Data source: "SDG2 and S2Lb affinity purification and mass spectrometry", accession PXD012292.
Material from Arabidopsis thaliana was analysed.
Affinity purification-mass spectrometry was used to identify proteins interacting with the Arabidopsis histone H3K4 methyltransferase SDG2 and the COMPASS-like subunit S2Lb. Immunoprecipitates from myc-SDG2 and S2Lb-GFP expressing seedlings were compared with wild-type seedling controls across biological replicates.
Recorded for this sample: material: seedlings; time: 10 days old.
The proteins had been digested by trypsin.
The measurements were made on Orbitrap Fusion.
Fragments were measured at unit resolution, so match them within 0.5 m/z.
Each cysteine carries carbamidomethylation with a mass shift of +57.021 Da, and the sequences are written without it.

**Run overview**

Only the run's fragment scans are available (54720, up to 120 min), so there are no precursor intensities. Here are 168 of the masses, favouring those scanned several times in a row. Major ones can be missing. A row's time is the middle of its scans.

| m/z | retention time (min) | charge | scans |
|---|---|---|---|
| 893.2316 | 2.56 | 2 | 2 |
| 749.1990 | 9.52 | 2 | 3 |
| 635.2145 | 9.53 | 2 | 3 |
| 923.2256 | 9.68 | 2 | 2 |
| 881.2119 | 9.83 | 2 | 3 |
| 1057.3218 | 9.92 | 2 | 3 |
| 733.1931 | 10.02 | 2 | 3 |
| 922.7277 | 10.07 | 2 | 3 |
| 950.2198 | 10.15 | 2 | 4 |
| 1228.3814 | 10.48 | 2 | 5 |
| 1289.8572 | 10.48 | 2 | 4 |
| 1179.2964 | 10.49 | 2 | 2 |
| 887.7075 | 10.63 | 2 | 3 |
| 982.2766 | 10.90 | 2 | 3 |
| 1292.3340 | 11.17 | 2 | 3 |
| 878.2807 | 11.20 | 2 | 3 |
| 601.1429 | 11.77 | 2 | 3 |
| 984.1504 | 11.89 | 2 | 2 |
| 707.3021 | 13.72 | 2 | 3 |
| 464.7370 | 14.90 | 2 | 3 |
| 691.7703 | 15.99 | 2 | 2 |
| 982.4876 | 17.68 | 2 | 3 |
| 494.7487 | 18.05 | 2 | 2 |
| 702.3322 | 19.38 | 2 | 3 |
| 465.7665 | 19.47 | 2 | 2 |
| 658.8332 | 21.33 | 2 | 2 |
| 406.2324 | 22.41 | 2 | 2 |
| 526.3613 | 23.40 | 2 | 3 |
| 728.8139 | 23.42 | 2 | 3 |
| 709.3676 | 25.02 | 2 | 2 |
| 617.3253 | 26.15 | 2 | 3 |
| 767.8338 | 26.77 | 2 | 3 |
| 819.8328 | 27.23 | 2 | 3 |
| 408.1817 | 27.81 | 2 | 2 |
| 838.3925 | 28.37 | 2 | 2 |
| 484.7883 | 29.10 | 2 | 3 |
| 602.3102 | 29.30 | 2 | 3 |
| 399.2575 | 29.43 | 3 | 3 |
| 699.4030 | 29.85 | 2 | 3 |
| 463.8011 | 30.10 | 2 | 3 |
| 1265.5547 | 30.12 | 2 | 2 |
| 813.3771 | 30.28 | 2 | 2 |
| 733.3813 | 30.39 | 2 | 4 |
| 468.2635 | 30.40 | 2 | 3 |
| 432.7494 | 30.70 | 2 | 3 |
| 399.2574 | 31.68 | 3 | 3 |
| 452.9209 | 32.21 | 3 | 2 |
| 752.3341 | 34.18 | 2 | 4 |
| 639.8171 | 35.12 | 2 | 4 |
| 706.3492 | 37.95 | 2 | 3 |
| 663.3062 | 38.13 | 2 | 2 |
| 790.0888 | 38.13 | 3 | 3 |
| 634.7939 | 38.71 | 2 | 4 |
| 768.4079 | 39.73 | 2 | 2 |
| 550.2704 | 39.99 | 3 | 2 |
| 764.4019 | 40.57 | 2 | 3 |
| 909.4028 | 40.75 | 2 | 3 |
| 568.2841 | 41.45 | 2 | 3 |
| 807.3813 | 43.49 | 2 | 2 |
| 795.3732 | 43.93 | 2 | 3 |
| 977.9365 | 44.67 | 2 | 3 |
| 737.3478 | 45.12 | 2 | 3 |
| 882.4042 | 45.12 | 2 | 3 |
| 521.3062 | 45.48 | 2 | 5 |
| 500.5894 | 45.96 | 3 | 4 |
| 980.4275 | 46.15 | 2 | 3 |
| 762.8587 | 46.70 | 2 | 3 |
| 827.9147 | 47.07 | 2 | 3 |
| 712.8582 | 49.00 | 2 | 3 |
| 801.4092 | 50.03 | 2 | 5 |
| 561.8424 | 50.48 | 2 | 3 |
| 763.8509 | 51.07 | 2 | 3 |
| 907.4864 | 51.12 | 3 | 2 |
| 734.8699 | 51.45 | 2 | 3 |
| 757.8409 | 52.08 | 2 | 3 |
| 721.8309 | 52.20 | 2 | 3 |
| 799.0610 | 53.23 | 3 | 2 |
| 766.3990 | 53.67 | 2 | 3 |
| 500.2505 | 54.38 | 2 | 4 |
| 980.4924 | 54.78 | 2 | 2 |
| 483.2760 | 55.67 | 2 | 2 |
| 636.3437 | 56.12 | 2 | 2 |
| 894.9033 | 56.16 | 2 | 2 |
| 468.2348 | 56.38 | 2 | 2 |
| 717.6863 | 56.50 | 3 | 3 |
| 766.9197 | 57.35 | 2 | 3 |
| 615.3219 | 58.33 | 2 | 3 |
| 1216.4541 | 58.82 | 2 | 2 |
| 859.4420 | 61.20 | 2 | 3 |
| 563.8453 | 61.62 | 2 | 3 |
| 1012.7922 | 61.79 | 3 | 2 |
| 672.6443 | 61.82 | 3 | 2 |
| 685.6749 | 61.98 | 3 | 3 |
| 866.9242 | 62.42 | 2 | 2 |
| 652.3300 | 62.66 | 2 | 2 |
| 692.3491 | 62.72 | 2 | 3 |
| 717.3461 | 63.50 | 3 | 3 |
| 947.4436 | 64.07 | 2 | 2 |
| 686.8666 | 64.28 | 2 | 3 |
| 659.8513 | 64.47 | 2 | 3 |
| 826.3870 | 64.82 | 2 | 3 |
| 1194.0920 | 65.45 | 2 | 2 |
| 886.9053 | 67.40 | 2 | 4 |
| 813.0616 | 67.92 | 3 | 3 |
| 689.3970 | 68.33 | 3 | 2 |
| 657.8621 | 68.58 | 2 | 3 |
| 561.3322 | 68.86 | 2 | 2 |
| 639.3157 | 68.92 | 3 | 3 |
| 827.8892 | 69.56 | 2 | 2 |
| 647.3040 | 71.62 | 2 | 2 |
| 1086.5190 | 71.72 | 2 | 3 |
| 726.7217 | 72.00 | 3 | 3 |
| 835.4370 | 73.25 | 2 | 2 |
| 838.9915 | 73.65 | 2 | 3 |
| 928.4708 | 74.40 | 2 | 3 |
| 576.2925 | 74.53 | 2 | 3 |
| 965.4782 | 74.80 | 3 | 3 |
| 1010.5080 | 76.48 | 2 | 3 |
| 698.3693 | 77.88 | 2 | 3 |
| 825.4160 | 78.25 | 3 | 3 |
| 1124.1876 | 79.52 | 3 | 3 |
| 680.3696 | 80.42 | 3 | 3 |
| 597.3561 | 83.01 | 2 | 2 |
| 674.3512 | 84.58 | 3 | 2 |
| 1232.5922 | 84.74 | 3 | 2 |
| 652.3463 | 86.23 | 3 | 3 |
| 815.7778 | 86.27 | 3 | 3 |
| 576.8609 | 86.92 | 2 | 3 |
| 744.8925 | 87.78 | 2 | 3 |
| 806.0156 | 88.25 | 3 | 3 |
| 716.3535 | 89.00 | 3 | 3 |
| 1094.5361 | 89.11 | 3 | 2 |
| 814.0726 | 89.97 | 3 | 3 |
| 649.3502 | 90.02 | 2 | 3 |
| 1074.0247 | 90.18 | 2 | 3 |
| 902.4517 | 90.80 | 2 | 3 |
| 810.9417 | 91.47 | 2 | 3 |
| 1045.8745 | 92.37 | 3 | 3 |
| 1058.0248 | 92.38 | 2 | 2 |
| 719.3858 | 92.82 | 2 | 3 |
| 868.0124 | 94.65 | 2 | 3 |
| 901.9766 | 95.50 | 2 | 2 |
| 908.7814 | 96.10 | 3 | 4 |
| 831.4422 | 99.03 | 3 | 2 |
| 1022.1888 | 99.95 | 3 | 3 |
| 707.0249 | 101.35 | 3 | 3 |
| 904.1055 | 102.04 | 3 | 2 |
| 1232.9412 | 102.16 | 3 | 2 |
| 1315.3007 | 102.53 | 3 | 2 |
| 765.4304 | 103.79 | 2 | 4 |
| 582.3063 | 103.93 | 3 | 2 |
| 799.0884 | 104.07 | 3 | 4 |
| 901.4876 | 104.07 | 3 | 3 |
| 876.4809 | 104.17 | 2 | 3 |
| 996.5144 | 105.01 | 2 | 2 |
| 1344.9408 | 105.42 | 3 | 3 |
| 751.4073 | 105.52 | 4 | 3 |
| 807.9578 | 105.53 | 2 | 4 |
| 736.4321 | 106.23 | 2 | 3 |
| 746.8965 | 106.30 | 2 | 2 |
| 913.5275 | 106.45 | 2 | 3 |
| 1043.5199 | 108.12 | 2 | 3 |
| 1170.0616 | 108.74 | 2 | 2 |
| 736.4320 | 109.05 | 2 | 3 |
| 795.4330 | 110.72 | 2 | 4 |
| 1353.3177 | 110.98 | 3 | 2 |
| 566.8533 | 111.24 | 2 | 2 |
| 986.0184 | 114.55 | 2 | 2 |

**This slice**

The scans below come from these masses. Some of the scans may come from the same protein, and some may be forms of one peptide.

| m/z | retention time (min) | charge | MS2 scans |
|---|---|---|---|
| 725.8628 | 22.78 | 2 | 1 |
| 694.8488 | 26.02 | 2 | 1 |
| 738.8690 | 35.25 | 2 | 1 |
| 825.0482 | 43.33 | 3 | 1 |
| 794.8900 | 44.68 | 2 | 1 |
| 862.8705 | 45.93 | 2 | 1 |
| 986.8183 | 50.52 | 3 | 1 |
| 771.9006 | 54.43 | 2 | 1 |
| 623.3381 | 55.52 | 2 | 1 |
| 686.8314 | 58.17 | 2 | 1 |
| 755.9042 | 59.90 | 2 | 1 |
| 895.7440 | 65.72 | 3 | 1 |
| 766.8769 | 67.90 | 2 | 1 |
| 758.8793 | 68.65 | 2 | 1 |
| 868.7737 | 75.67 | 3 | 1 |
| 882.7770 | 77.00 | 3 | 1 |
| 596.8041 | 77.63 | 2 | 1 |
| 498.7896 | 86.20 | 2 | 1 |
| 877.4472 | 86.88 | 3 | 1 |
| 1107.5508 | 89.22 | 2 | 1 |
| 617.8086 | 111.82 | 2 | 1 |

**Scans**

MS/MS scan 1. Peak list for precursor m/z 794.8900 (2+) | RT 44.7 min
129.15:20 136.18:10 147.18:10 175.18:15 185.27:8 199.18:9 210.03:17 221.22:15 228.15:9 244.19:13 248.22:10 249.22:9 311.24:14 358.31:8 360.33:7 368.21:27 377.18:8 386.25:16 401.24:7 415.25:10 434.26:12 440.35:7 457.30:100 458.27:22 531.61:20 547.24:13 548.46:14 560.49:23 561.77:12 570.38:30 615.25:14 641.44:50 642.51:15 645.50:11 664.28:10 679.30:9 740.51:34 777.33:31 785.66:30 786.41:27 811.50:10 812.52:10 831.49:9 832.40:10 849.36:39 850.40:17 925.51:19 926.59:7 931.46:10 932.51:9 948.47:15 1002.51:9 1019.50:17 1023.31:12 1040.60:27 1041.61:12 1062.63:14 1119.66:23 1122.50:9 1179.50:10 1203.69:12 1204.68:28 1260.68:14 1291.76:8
Peak assignments:
y5	457.30
y7	641.44
b9	849.36
y8	740.51
y6	570.38
b5-18	368.21
y11	1040.60
y5 isotope	458.27
y10	925.51
b11	1019.50
b9 isotope	850.40
b5	386.25
b10	948.47
y1	175.18
y7 isotope	642.51
y13	1260.68
b4-18	311.24
y11 isotope	1041.61
y12	1203.69
y9	811.50
b10-17	931.46
b9-17	832.40
imm. Y	136.18
b7	664.28
b3	228.15
b11-17	1002.51
a5	358.31
y4	360.33
y10 isotope	926.59
y5-17	440.35
Proposed sequence: (+26.02)-GGSTGYDNAVALPAGGR, 0.75; else another sequence or form, 0.25

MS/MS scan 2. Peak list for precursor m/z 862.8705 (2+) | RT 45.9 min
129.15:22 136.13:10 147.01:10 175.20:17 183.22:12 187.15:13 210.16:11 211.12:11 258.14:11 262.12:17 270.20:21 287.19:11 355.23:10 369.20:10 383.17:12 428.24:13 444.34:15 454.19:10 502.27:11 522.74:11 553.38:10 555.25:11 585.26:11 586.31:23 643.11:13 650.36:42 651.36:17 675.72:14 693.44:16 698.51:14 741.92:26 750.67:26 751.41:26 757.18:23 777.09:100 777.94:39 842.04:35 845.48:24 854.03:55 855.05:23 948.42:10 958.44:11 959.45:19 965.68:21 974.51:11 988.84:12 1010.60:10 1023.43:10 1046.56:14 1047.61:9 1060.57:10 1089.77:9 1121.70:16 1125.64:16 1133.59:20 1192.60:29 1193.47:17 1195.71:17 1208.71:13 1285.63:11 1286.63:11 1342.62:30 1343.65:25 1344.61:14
Peak assignments:
y14^2+	777.09
prec-18^2+	854.03
y6	650.36
y12	1342.62
y7	751.41
y12 isotope	1343.65
b3	270.20
y1	175.20
y6 isotope	651.36
y2	262.12
y10	1125.64
b4	383.17
b9	974.51
y11	1285.63
y11 isotope	1286.63
y5	553.38
imm. Y	136.13
a4	355.23
Proposed sequence: GDPLGCCDVTPAGYSR, 0.99

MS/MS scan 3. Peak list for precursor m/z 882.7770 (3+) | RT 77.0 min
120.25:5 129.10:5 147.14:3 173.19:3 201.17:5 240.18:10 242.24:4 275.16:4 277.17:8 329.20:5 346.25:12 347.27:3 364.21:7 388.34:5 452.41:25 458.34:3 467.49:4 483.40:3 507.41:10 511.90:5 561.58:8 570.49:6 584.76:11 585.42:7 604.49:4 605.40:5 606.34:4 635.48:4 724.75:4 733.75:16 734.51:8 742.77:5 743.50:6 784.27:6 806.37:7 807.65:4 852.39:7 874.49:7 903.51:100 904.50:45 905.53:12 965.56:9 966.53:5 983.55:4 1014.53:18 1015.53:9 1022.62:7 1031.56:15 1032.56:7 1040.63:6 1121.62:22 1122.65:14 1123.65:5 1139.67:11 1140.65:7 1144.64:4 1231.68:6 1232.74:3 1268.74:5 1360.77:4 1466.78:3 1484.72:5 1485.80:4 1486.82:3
Peak assignments:
y9	903.51
y9 isotope	904.50
y9^2+	452.41
y10-17	1014.53
y10	1031.56
b11	1139.67
b2-18	240.18
y10-17 isotope	1015.53
b9-18	965.56
b11-18^2+	561.58
b5	585.42
y10 isotope	1032.56
b8-18	852.39
b11 isotope	1140.65
y8	806.37
b10	1040.63
b11^2+	570.49
y12	1231.68
y2-17	201.17
imm. F	120.25
b12-18	1268.74
y4	388.34
b14-18	1484.72
y6	604.49
b9	983.55
y11	1144.64
y3	275.16
y13	1360.77
y12 isotope	1232.74
y1	147.14
Proposed sequence: (+42.01)-SKPETGEVIGVFESLQPSDTDLGAK, 0.75; else another sequence or form, 0.25

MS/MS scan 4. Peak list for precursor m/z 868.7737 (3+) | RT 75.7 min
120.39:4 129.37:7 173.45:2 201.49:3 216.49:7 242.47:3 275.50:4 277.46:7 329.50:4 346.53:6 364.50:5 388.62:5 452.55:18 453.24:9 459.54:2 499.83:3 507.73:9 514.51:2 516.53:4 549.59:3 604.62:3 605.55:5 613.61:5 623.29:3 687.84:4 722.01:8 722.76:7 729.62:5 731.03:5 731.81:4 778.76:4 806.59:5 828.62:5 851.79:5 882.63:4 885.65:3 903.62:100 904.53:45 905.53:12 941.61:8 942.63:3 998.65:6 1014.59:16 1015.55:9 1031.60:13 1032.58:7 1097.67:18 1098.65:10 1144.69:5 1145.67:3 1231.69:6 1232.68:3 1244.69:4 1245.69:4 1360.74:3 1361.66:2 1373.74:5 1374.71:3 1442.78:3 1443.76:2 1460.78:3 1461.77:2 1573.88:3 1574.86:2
Peak assignments:
y9	903.62
y9 isotope	904.53
b11	1097.67
y9^2+	452.55
y10-17	1014.59
y10	1031.60
b11 isotope	1098.65
y10-17 isotope	1015.55
b9	941.61
y10 isotope	1032.58
y12	1231.69
b10	998.65
b8	828.62
b16^2+	851.79
b7	729.62
b14^2+	731.03
y11	1144.69
y8	806.59
b13	1373.74
y10^2+	516.53
imm. F	120.39
b12	1244.69
b12 isotope	1245.69
y3	275.50
y6	604.62
y9-18	885.65
y12 isotope	1232.68
b9 isotope	942.63
b13 isotope	1374.71
y11 isotope	1145.67
b14	1460.78
b11^2+	549.59
y13	1360.74
b15	1573.88
b14 isotope	1461.77
b15 isotope	1574.86
y13 isotope	1361.66
Proposed sequence: SKPETGEVIGVFESLQPSDTDLGAK, 0.99

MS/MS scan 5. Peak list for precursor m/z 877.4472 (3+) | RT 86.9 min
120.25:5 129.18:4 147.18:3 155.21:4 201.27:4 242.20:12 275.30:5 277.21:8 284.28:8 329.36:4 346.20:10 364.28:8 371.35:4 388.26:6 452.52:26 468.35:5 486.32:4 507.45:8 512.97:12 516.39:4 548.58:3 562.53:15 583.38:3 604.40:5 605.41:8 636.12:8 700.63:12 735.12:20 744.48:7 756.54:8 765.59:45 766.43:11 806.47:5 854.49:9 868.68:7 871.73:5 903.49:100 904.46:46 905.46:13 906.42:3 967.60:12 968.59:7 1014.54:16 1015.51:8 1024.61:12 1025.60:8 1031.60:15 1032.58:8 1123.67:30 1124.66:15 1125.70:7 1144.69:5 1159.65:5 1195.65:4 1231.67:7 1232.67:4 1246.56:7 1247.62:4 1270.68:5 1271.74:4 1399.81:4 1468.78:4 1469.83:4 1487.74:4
Relative to scan 4, this peptide measures about 26.02 Da heavier. Shared peaks include scan 4's y6, y8, y9, y9^2+, y10, y10^2+, y11 and y12. Moved by the same mass, divided by the ion's charge: that scan's b8 to 854.49, b9 to 967.60, b10 to 1024.61, b11 to 1123.67, b11^2+ to 562.53.
Peak assignments:
y9	903.49
y9 isotope	904.46
b11	1123.67
y9^2+	452.52
b14-18^2+	735.12
b11 isotope	1124.66
b11^2+	562.53
y10	1031.60
b2	242.20
b10^2+	512.97
b9	967.60
b13^2+	700.63
b10	1024.61
b8	854.49
y10 isotope	1032.58
b12^2+	636.12
b10 isotope	1025.60
b9 isotope	968.59
y12	1231.67
y4	388.26
y8	806.47
imm. F	120.25
y3	275.30
b12	1270.68
b4	468.35
y6	604.40
y11	1144.69
b13	1399.81
b14-18	1468.78
y10^2+	516.39
y12 isotope	1232.67
y2-17	201.27
b12 isotope	1271.74
b14-18 isotope	1469.83
y5-17	486.32
y4-17	371.35
y1-18	129.18
y1	147.18
Proposed sequence: (+26.02)-SKPETGEVIGVFESLQPSDTDLGAK, 0.65; else another sequence or form, 0.35

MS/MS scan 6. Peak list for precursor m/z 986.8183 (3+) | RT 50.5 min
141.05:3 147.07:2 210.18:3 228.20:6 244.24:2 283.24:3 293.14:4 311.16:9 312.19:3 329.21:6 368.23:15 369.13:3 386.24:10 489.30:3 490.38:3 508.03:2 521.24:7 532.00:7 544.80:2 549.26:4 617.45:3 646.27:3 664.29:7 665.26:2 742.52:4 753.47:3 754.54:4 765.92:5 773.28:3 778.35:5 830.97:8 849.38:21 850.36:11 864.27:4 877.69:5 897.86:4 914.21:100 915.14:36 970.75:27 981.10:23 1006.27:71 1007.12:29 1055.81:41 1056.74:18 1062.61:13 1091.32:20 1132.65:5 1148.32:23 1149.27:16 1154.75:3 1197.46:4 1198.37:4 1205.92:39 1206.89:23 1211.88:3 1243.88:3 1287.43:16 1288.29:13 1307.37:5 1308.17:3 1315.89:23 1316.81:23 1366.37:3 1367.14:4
Peak assignments:
y17^2+	914.21
y19^2+	1006.27
y20^2+	1055.81
y23^2+	1205.92
y18^2+	970.75
y25^2+	1315.89
prec-18^3+	981.10
y22^2+	1148.32
b9	849.38
y21^2+	1091.32
y24^2+	1287.43
b5-18	368.23
b9 isotope	850.36
b5	386.24
b4-18	311.16
b7	664.29
a6	521.24
b4	329.21
y22^3+	765.92
b8	778.35
b12	1132.65
b6	549.26
b5-18 isotope	369.13
y5	617.45
b2	141.05
b3-18	210.18
y26^2+	1366.37
b7-18	646.27
y4	489.30
y1	147.07
b7 isotope	665.26
Proposed sequence: (+26.02)-GGSTGYDNAVALPAGGRGDEEELVKENVK, 0.85; else another sequence or form, 0.15

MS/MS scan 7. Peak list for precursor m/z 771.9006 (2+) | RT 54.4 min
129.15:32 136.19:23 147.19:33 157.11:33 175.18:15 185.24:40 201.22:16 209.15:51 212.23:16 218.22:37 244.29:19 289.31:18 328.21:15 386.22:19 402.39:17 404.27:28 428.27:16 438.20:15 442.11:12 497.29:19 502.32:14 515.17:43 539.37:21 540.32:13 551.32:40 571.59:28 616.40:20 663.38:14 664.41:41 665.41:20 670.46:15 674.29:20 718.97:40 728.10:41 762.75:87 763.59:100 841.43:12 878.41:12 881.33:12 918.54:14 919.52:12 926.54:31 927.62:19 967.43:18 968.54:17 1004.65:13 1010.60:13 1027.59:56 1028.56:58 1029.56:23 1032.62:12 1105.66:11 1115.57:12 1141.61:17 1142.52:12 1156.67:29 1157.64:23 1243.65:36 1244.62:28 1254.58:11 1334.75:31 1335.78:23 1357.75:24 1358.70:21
Peak assignments:
prec-18^2+	762.75
b9	1028.56
b2	209.15
y2	218.22
y1	147.19
y1-18	129.15
y12	1334.75
y12 isotope	1335.78
b9 isotope	1029.56
b5	539.37
y3	289.31
b10	1141.61
y4	402.39
y2-17	201.22
b4	438.20
b12^2+	663.38
y9	1004.65
b10 isotope	1142.52
b8	881.33
y10	1105.66
b11	1254.58
Proposed sequence: HANDTNDIFLLAAK, 0.99

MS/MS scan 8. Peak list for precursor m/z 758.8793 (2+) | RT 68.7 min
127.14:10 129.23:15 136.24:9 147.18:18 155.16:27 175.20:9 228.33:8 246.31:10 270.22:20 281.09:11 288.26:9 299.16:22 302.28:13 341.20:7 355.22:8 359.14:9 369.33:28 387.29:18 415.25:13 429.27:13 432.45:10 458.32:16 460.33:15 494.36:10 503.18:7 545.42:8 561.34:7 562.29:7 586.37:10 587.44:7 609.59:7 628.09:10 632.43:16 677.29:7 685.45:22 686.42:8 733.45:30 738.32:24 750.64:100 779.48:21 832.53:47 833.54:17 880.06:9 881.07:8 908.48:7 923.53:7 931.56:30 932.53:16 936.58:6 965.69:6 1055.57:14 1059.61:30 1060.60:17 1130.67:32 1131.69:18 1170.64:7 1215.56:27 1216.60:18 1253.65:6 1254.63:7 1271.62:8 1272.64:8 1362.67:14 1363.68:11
Peak assignments:
y10	1215.56
b1	155.16
b5	738.32
y7	779.48
y1	147.18
y10 isotope	1216.60
y1-18	129.23
y9	1055.57
y11	1362.67
b2	302.28
y11 isotope	1363.68
a1	127.14
y2	246.31
y4	494.36
b10 isotope	1272.64
b10	1271.62
y2-18	228.33
b9	1170.64
b10-17	1254.63
b7	936.58
b10-18	1253.65
Proposed sequence: (+26.02)-KFCFEPTSFTVK, 0.85; else another sequence or form, 0.15

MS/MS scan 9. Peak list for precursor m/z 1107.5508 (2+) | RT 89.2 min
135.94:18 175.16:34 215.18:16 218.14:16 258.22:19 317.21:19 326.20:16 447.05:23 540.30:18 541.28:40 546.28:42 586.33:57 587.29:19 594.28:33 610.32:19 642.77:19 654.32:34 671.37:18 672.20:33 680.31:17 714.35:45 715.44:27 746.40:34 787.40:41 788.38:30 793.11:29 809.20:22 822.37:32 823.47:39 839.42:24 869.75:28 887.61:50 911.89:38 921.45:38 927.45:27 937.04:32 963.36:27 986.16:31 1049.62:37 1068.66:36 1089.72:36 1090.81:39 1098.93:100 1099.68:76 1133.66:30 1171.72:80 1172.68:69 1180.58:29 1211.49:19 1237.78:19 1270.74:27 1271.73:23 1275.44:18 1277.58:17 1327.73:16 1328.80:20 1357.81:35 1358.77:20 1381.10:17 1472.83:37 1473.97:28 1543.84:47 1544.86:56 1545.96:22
Peak assignments:
prec-18^2+	1098.93
y10	1171.72
y10 isotope	1172.68
y10^2+	586.33
y14 isotope	1544.86
y14	1543.84
b6-17	541.28
y8	921.45
y13	1472.83
y12	1357.81
b7-17	654.32
y5	594.28
y7	822.37
y13 isotope	1473.97
b10-17	927.45
y11	1270.74
b9-18	839.42
y11 isotope	1271.73
y12 isotope	1358.77
y3	317.21
b7	671.37
b6-18	540.30
y2	218.14
Proposed sequence: AGLSDNLADSVSYVDIYNVAK, 0.99

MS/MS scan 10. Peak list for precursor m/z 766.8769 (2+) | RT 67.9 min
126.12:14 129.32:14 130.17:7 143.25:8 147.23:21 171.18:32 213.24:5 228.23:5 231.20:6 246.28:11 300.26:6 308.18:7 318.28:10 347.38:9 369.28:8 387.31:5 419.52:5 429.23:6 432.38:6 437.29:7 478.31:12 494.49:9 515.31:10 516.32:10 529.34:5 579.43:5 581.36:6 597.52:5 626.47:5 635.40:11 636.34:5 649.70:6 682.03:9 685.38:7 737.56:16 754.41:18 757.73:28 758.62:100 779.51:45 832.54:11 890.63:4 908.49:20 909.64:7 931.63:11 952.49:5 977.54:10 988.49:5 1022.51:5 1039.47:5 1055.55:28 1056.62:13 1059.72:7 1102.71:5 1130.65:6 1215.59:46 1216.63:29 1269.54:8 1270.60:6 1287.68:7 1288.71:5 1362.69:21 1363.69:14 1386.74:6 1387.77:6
Relative to scan 8, this peptide measures about 16.00 Da heavier. The peaks in common include that scan's y1, y2, y4, y7, y9, y10 and y11. Moved by the same mass: scan 8's b1 to 171.18, b2 to 318.28, b5 to 754.41, b7 to 952.49, b10 to 1287.68.
Peak assignments:
y10	1215.59
y7	779.51
b1	171.18
y10 isotope	1216.63
y9	1055.55
prec-18^2+	757.73
y1	147.23
y11	1362.69
y8	908.49
b5	754.41
y11 isotope	1363.69
y9 isotope	1056.62
b3	478.31
y2	246.28
b2	318.28
y11^2+	682.03
y3	347.38
y4	494.49
a1	143.25
b10-18	1269.54
y8 isotope	909.64
b10	1287.68
b2-18	300.26
b11 isotope	1387.77
y5	581.36
b11	1386.74
b10 isotope	1288.71
b8-17	1022.51
y2-18	228.23
b7	952.49
b8	1039.47
y8-18	890.63
Proposed sequence: (+42.01)-KFCFEPTSFTVK, 0.90

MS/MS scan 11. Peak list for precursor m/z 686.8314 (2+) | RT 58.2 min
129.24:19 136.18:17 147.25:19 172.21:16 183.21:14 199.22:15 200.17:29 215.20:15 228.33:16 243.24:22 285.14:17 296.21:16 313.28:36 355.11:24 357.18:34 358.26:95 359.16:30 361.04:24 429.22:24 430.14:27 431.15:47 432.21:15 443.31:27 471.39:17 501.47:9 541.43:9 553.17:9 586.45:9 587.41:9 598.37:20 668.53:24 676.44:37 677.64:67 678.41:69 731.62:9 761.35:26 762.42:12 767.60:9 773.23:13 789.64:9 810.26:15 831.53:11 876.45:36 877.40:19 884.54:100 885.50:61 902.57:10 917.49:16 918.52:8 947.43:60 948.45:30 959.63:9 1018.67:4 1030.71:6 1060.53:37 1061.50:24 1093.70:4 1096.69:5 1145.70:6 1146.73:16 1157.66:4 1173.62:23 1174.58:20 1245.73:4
Peak assignments:
prec-18^2+	677.64
y8	947.43
y9	1060.53
y7	876.45
b3	313.28
y8 isotope	948.45
b2	200.17
y6	761.35
y9 isotope	1061.50
y10	1173.62
y10 isotope	1174.58
y5	598.37
y1-18	129.24
y7 isotope	877.40
y1	147.25
a3	285.14
imm. Y	136.18
b3-17	296.21
a2	172.21
b2-17	183.21
y6 isotope	762.42
y4	541.43
Proposed sequence: QALLADYGFSCK, 0.98

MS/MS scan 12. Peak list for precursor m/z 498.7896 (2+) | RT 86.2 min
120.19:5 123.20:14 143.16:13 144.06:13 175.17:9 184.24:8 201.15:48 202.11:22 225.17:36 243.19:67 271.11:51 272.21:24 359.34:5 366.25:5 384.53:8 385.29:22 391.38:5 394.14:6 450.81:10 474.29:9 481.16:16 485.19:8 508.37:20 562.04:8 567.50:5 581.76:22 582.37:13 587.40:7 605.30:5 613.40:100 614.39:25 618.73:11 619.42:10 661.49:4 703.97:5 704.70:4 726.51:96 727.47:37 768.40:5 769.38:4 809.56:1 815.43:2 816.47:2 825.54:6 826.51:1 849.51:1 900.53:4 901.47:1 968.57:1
Peak assignments: -
Proposed sequence: no peptide assigned

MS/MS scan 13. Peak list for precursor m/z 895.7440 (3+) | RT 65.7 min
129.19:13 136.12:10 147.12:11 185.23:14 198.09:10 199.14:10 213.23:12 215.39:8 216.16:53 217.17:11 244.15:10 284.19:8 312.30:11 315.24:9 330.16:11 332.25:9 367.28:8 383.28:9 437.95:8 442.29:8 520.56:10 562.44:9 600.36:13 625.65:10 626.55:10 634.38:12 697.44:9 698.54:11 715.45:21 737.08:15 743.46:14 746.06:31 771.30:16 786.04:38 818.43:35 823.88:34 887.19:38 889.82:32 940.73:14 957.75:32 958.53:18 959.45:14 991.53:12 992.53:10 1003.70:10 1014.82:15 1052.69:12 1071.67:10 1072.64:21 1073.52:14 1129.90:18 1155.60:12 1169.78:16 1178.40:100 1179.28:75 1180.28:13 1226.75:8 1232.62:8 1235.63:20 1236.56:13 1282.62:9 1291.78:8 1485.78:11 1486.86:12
Peak assignments:
y20^2+	1178.40
b2	216.16
y20^3+	786.04
y21^3+	823.88
prec-18^3+	889.82
y16^2+	957.75
y6	715.45
y19^2+	1129.90
b7	771.30
y17^2+	1014.82
y1-18	129.19
b11	1155.60
y1	147.12
b3-18	312.30
b3	330.16
b2-18	198.09
y2-17	244.15
imm. Y	136.12
y6-18	697.44
Proposed sequence: NTNPDDNPSVTFNYFKDPEDLNK at M+1, 0.85; else NTNPDDNPSVTFN(+0.98)YFKDPEDLNK, 0.10

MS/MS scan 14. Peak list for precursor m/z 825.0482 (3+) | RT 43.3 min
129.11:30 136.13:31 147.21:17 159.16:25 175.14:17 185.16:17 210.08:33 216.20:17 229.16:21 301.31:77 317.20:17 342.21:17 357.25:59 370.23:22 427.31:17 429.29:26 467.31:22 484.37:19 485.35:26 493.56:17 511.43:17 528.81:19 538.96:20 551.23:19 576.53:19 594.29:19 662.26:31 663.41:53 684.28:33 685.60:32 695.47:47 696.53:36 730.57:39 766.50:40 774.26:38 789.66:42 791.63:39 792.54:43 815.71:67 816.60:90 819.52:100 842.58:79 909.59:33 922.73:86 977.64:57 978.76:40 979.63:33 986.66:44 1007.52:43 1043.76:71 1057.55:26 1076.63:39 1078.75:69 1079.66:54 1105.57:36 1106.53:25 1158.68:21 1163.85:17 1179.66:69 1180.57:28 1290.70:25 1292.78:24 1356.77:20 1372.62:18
Peak assignments: -
Proposed sequence: unidentified

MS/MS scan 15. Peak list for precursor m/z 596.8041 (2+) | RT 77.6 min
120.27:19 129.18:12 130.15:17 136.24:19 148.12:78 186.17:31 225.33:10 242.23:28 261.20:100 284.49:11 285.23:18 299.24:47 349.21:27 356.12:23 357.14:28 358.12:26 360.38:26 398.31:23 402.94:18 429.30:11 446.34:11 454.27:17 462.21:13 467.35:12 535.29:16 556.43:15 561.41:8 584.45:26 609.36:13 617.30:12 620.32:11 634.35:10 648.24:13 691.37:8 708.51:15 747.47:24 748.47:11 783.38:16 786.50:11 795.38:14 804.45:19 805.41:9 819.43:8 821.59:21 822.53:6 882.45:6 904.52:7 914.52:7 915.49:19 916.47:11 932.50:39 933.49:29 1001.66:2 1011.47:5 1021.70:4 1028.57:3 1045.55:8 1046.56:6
Peak assignments:
y2	261.20
y1	148.12
b3	299.24
b8	932.50
b2	242.23
b5	584.45
b6	747.47
b4	398.31
b7	804.45
b8-17	915.49
imm. Y	136.24
y1-18	130.15
a5	556.43
y6	795.38
y5	609.36
y4	446.34
y4-17	429.30
b7-18	786.50
b6 isotope	748.47
b8-17 isotope	916.47
b7 isotope	805.41
b9	1045.55
a8	904.52
b8-18	914.52
b9 isotope	1046.56
b9-17	1028.57
Proposed sequence: IQGVWYGQLE, 0.50; else IQGVWYGQIE, 0.50

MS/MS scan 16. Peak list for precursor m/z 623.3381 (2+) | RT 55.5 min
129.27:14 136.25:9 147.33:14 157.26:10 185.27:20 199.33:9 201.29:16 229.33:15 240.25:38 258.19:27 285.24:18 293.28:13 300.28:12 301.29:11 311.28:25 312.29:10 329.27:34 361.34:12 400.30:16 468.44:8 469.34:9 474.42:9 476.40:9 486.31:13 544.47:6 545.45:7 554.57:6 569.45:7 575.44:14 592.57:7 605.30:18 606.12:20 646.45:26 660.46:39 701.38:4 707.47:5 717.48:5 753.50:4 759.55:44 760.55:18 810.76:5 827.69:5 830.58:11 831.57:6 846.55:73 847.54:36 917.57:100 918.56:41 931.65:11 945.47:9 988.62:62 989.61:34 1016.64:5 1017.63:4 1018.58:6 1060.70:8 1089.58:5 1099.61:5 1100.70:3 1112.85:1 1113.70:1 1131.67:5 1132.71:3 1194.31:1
Peak assignments:
y9	917.57
y8	846.55
y10	988.62
y7	759.55
y9 isotope	918.56
y6	660.46
b2-18	240.25
y8 isotope	847.54
y10 isotope	989.61
b3	329.27
b2	258.19
b3-18	311.28
y7 isotope	760.55
b4	400.30
y1	147.33
y1-18 or a1	129.27
y3	361.34
b1	157.26
y4	474.42
b5-18	469.34
b6-17	569.45
y11^2+	545.45
b11	1099.61
y11	1089.58
b11 isotope	1100.70
Proposed sequence: (+42.01)-NTAASVGEITLK, 0.85; else another sequence or form, 0.15

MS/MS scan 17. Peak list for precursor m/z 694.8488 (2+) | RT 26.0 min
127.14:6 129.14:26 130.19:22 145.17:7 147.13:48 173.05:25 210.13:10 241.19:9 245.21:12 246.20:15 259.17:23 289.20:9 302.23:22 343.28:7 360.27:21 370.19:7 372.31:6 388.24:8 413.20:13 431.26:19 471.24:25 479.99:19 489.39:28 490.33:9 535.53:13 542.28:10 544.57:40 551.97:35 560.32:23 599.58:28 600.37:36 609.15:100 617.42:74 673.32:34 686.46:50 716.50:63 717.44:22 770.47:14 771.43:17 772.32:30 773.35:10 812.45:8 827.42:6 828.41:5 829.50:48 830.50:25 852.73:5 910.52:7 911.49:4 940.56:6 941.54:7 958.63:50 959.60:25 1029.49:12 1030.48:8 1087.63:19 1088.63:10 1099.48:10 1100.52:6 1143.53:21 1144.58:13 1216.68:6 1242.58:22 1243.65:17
Against scan 6, the neutral mass is about 1569.75 Da lighter. Recurring here: that scan's y1, y4 and y5.
Peak assignments:
y10^2+	609.15
y5	617.42
y6	716.50
y8	958.63
y7	829.50
y1	147.13
y9^2+	544.57
b6	673.32
b7	772.32
y4	489.39
y1-18	129.14
y8 isotope	959.60
b2	173.05
y7 isotope	830.50
b5	560.32
b3	302.23
b11	1242.58
y6 isotope	717.44
b10	1143.53
y3	360.27
y8^2+	479.99
b4	431.26
y9	1087.63
b11 isotope	1243.65
y2	246.20
b10 isotope	1144.58
y9-18^2+	535.53
b4-18	413.20
b9	1029.49
y9 isotope	1088.63
b7 isotope	773.35
b5-18	542.28
y4 isotope	490.33
y7-17	812.45
b9 isotope	1030.48
y8-17	941.54
y3-17	343.28
a2	145.17
y10	1216.68
y8-18	940.56
Proposed sequence: GDEEELVKENVK, 0.99

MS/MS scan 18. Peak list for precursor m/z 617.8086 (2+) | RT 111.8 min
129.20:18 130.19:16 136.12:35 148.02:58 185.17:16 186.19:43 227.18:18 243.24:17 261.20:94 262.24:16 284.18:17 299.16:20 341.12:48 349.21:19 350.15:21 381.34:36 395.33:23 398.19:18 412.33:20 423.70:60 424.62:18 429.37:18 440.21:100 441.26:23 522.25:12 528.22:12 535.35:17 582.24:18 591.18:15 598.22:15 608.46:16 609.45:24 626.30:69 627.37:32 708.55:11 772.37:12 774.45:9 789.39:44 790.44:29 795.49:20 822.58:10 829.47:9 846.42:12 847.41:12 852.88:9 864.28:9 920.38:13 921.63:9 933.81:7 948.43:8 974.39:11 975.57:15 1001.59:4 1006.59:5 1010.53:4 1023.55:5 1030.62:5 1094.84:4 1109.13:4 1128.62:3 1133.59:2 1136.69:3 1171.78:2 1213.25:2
Peak assignments:
b4	440.21
y2	261.20
b5	626.30
y1	148.02
b3	341.12
b6	789.39
imm. Y	136.12
b5 isotope	627.37
b4 isotope	441.26
y6	795.49
a4	412.33
b2	284.18
b7	846.42
b6-17	772.37
b8	974.39
Proposed sequence: (+42.01)-IQGVWYGQLE, 0.45; else (+42.01)-IQGVWYGQIE, 0.45; else another sequence or form, 0.10

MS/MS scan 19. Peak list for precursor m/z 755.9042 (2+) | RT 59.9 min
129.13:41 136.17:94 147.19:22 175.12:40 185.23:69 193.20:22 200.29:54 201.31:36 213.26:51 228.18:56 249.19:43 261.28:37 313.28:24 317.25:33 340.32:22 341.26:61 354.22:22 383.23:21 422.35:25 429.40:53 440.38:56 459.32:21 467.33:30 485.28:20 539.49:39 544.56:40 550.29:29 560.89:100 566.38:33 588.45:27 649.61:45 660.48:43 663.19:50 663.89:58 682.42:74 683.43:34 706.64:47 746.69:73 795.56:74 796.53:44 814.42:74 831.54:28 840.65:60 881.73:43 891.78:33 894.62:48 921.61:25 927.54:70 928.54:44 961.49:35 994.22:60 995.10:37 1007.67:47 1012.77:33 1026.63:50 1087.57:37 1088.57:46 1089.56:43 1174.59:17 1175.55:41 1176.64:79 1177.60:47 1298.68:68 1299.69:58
Peak assignments:
imm. Y	136.17
y7	814.42
prec-18^2+	746.69
y8	927.54
a2	185.23
y13	1298.68
y13 isotope	1299.69
b2	213.26
y9	1026.63
y14^2+	706.64
y8 isotope	928.54
y1	175.12
b7-18	566.38
b6-18	467.33
b11-18	921.61
b6	485.28
Proposed sequence: VLGGGTVINAGFYSR, 0.90

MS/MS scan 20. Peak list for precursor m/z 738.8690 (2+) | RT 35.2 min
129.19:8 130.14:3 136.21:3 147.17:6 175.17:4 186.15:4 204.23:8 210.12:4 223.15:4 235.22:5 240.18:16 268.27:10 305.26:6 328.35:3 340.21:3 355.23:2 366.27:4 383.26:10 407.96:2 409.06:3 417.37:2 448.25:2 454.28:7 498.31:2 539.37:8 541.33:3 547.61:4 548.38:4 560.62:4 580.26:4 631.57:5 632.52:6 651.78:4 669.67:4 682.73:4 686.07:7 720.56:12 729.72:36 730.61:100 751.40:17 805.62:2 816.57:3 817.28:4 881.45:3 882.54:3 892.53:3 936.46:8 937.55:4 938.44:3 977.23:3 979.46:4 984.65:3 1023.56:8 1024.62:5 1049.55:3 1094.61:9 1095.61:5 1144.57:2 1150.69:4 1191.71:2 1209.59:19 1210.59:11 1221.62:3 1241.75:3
Peak assignments:
prec-18^2+	729.72
y12	1209.59
y7	751.40
a2	240.18
y12 isotope	1210.59
b2	268.27
b3	383.26
y11	1094.61
y1-18	129.19
y5	539.37
y9	936.46
y2	204.23
y10	1023.56
b4	454.28
y1	147.17
y3	305.26
y11 isotope	1095.61
y10 isotope	1024.62
y2-18	186.15
b3-17	366.27
y9 isotope	937.55
b6-18	580.26
b5	541.33
a3	355.23
a11	1144.57
y12-18	1191.71
Proposed sequence: (+26.02)-QLDASGKPDSFTGK, 0.90

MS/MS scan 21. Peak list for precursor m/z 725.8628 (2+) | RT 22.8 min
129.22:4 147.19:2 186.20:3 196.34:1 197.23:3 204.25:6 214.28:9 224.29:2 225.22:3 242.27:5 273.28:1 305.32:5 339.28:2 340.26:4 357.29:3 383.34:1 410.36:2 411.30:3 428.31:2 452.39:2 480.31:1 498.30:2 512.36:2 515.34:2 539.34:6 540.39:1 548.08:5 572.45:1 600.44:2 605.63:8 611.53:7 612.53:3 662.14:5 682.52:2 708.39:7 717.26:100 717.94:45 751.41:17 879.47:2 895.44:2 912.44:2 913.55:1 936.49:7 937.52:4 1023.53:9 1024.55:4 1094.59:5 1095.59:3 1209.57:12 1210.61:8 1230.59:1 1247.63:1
Relative to scan 20, this peptide measures about 26.01 Da lighter. The peaks in common include scan 20's y2, y3, y5, y7, y9, y10, y11 and y12. Shifted by that mass: scan 20's b2 to 242.27, b3 to 357.29, b4 to 428.31, b5 to 515.34.
Peak assignments:
prec-18^2+	717.26
y7	751.41
y12	1209.57
a2	214.28
y10	1023.53
y12^2+	605.63
y12 isotope	1210.61
y9	936.49
y5	539.34
y2	204.25
y11	1094.59
b2	242.27
y3	305.32
y1-18	129.22
b3-17	340.26
y10 isotope	1024.55
y9 isotope	937.52
b3	357.29
b4-17	411.30
y11 isotope	1095.59
b2-17	225.22
y2-18	186.20
b3-18	339.28
b5-17	498.30
b4-18	410.36
b2-18	224.29
y1	147.19
b9-17	895.44
b4	428.31
y4	452.39
b5	515.34
y5 isotope	540.39
b12	1247.63
b12-17	1230.59
Proposed sequence: QLDASGKPDSFTGK, 0.99

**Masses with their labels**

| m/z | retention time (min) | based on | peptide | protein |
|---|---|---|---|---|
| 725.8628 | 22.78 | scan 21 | QLDASGKPDSFTGK | PSBO1 |
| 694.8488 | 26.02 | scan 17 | GDEEELVKENVK | PSBO1 |
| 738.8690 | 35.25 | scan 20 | (+26.02)-QLDASGKPDSFTGK | PSBO1 |
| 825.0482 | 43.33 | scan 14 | no label | - |
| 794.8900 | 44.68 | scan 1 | (+26.02)-GGSTGYDNAVALPAGGR (uncertain) | PSBO1 (or a close relative), if the peptide is right |
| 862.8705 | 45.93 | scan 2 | GDPLGCCDVTPAGYSR | HDA15 |
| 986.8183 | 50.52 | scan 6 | (+26.02)-GGSTGYDNAVALPAGGRGDEEELVKENVK | PSBO1 |
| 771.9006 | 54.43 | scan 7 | HANDTNDIFLLAAK | ATXR2 |
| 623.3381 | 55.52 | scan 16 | (+42.01)-NTAASVGEITLK | PSBO1 (or a close relative) |
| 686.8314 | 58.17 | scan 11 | QALLADYGFSCK | ATXR2 |
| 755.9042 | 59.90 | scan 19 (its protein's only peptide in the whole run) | VLGGGTVINAGFYSR | Glucose-methanol-choline oxidoreductase N-terminal domain-containing protein (A0A5S9XLF4) (rests on one peptide) |
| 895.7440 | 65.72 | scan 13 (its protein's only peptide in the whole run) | NTNPDDNPSVTFNYFKDPEDLNK at M+1 | Glucose-methanol-choline oxidoreductase N-terminal domain-containing protein (A0A5S9XLF4) (rests on one peptide) |
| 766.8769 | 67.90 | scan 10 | (+42.01)-KFCFEPTSFTVK | PSBO1 (or a close relative) |
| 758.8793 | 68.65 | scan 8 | (+26.02)-KFCFEPTSFTVK | PSBO1 (or a close relative) |
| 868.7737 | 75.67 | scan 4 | SKPETGEVIGVFESLQPSDTDLGAK | PSBO1 (or a close relative) |
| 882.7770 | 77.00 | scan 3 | (+42.01)-SKPETGEVIGVFESLQPSDTDLGAK (uncertain) | PSBO1 (or a close relative), if the peptide is right |
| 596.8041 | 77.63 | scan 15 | IQGVWYGQLE (I or L uncertain) | PSBO1 (or a close relative) |
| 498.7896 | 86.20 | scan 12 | no label | - |
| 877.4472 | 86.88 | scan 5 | (+26.02)-SKPETGEVIGVFESLQPSDTDLGAK (uncertain) | PSBO1 (or a close relative), if the peptide is right |
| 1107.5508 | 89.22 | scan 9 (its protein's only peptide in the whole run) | AGLSDNLADSVSYVDIYNVAK | FOLB2 (rests on one peptide) |
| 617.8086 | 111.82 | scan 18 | (+42.01)-IQGVWYGQLE (I or L uncertain) | PSBO1 (or a close relative) |

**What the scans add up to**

- Scans 4, 6, 8, 10, 15, 16, 17, 18, 20 and 21: 7 peptides of Oxygen-evolving enhancer protein 1-1, chloroplastic (PSBO1, P23321). These scans cover residues 135-146, 217-230, 248-288, 292-316 and 323-332 of its 332 residues. 4 of the peptides could also come from a close relative. Scans 1, 3 and 5 may belong here too.
- Scans 7 and 11: 2 peptides of Histone-lysine N-methyltransferase ATXR2 (ATXR2, Q5PP37). These scans cover residues 222-235 and 451-462 of its 473 residues.
- Scans 13 and 19: 2 peptides of Glucose-methanol-choline oxidoreductase N-terminal domain-containing protein (At3g56060, A0A5S9XLF4). These scans cover residues 120-134 and 422-444 of its 577 residues.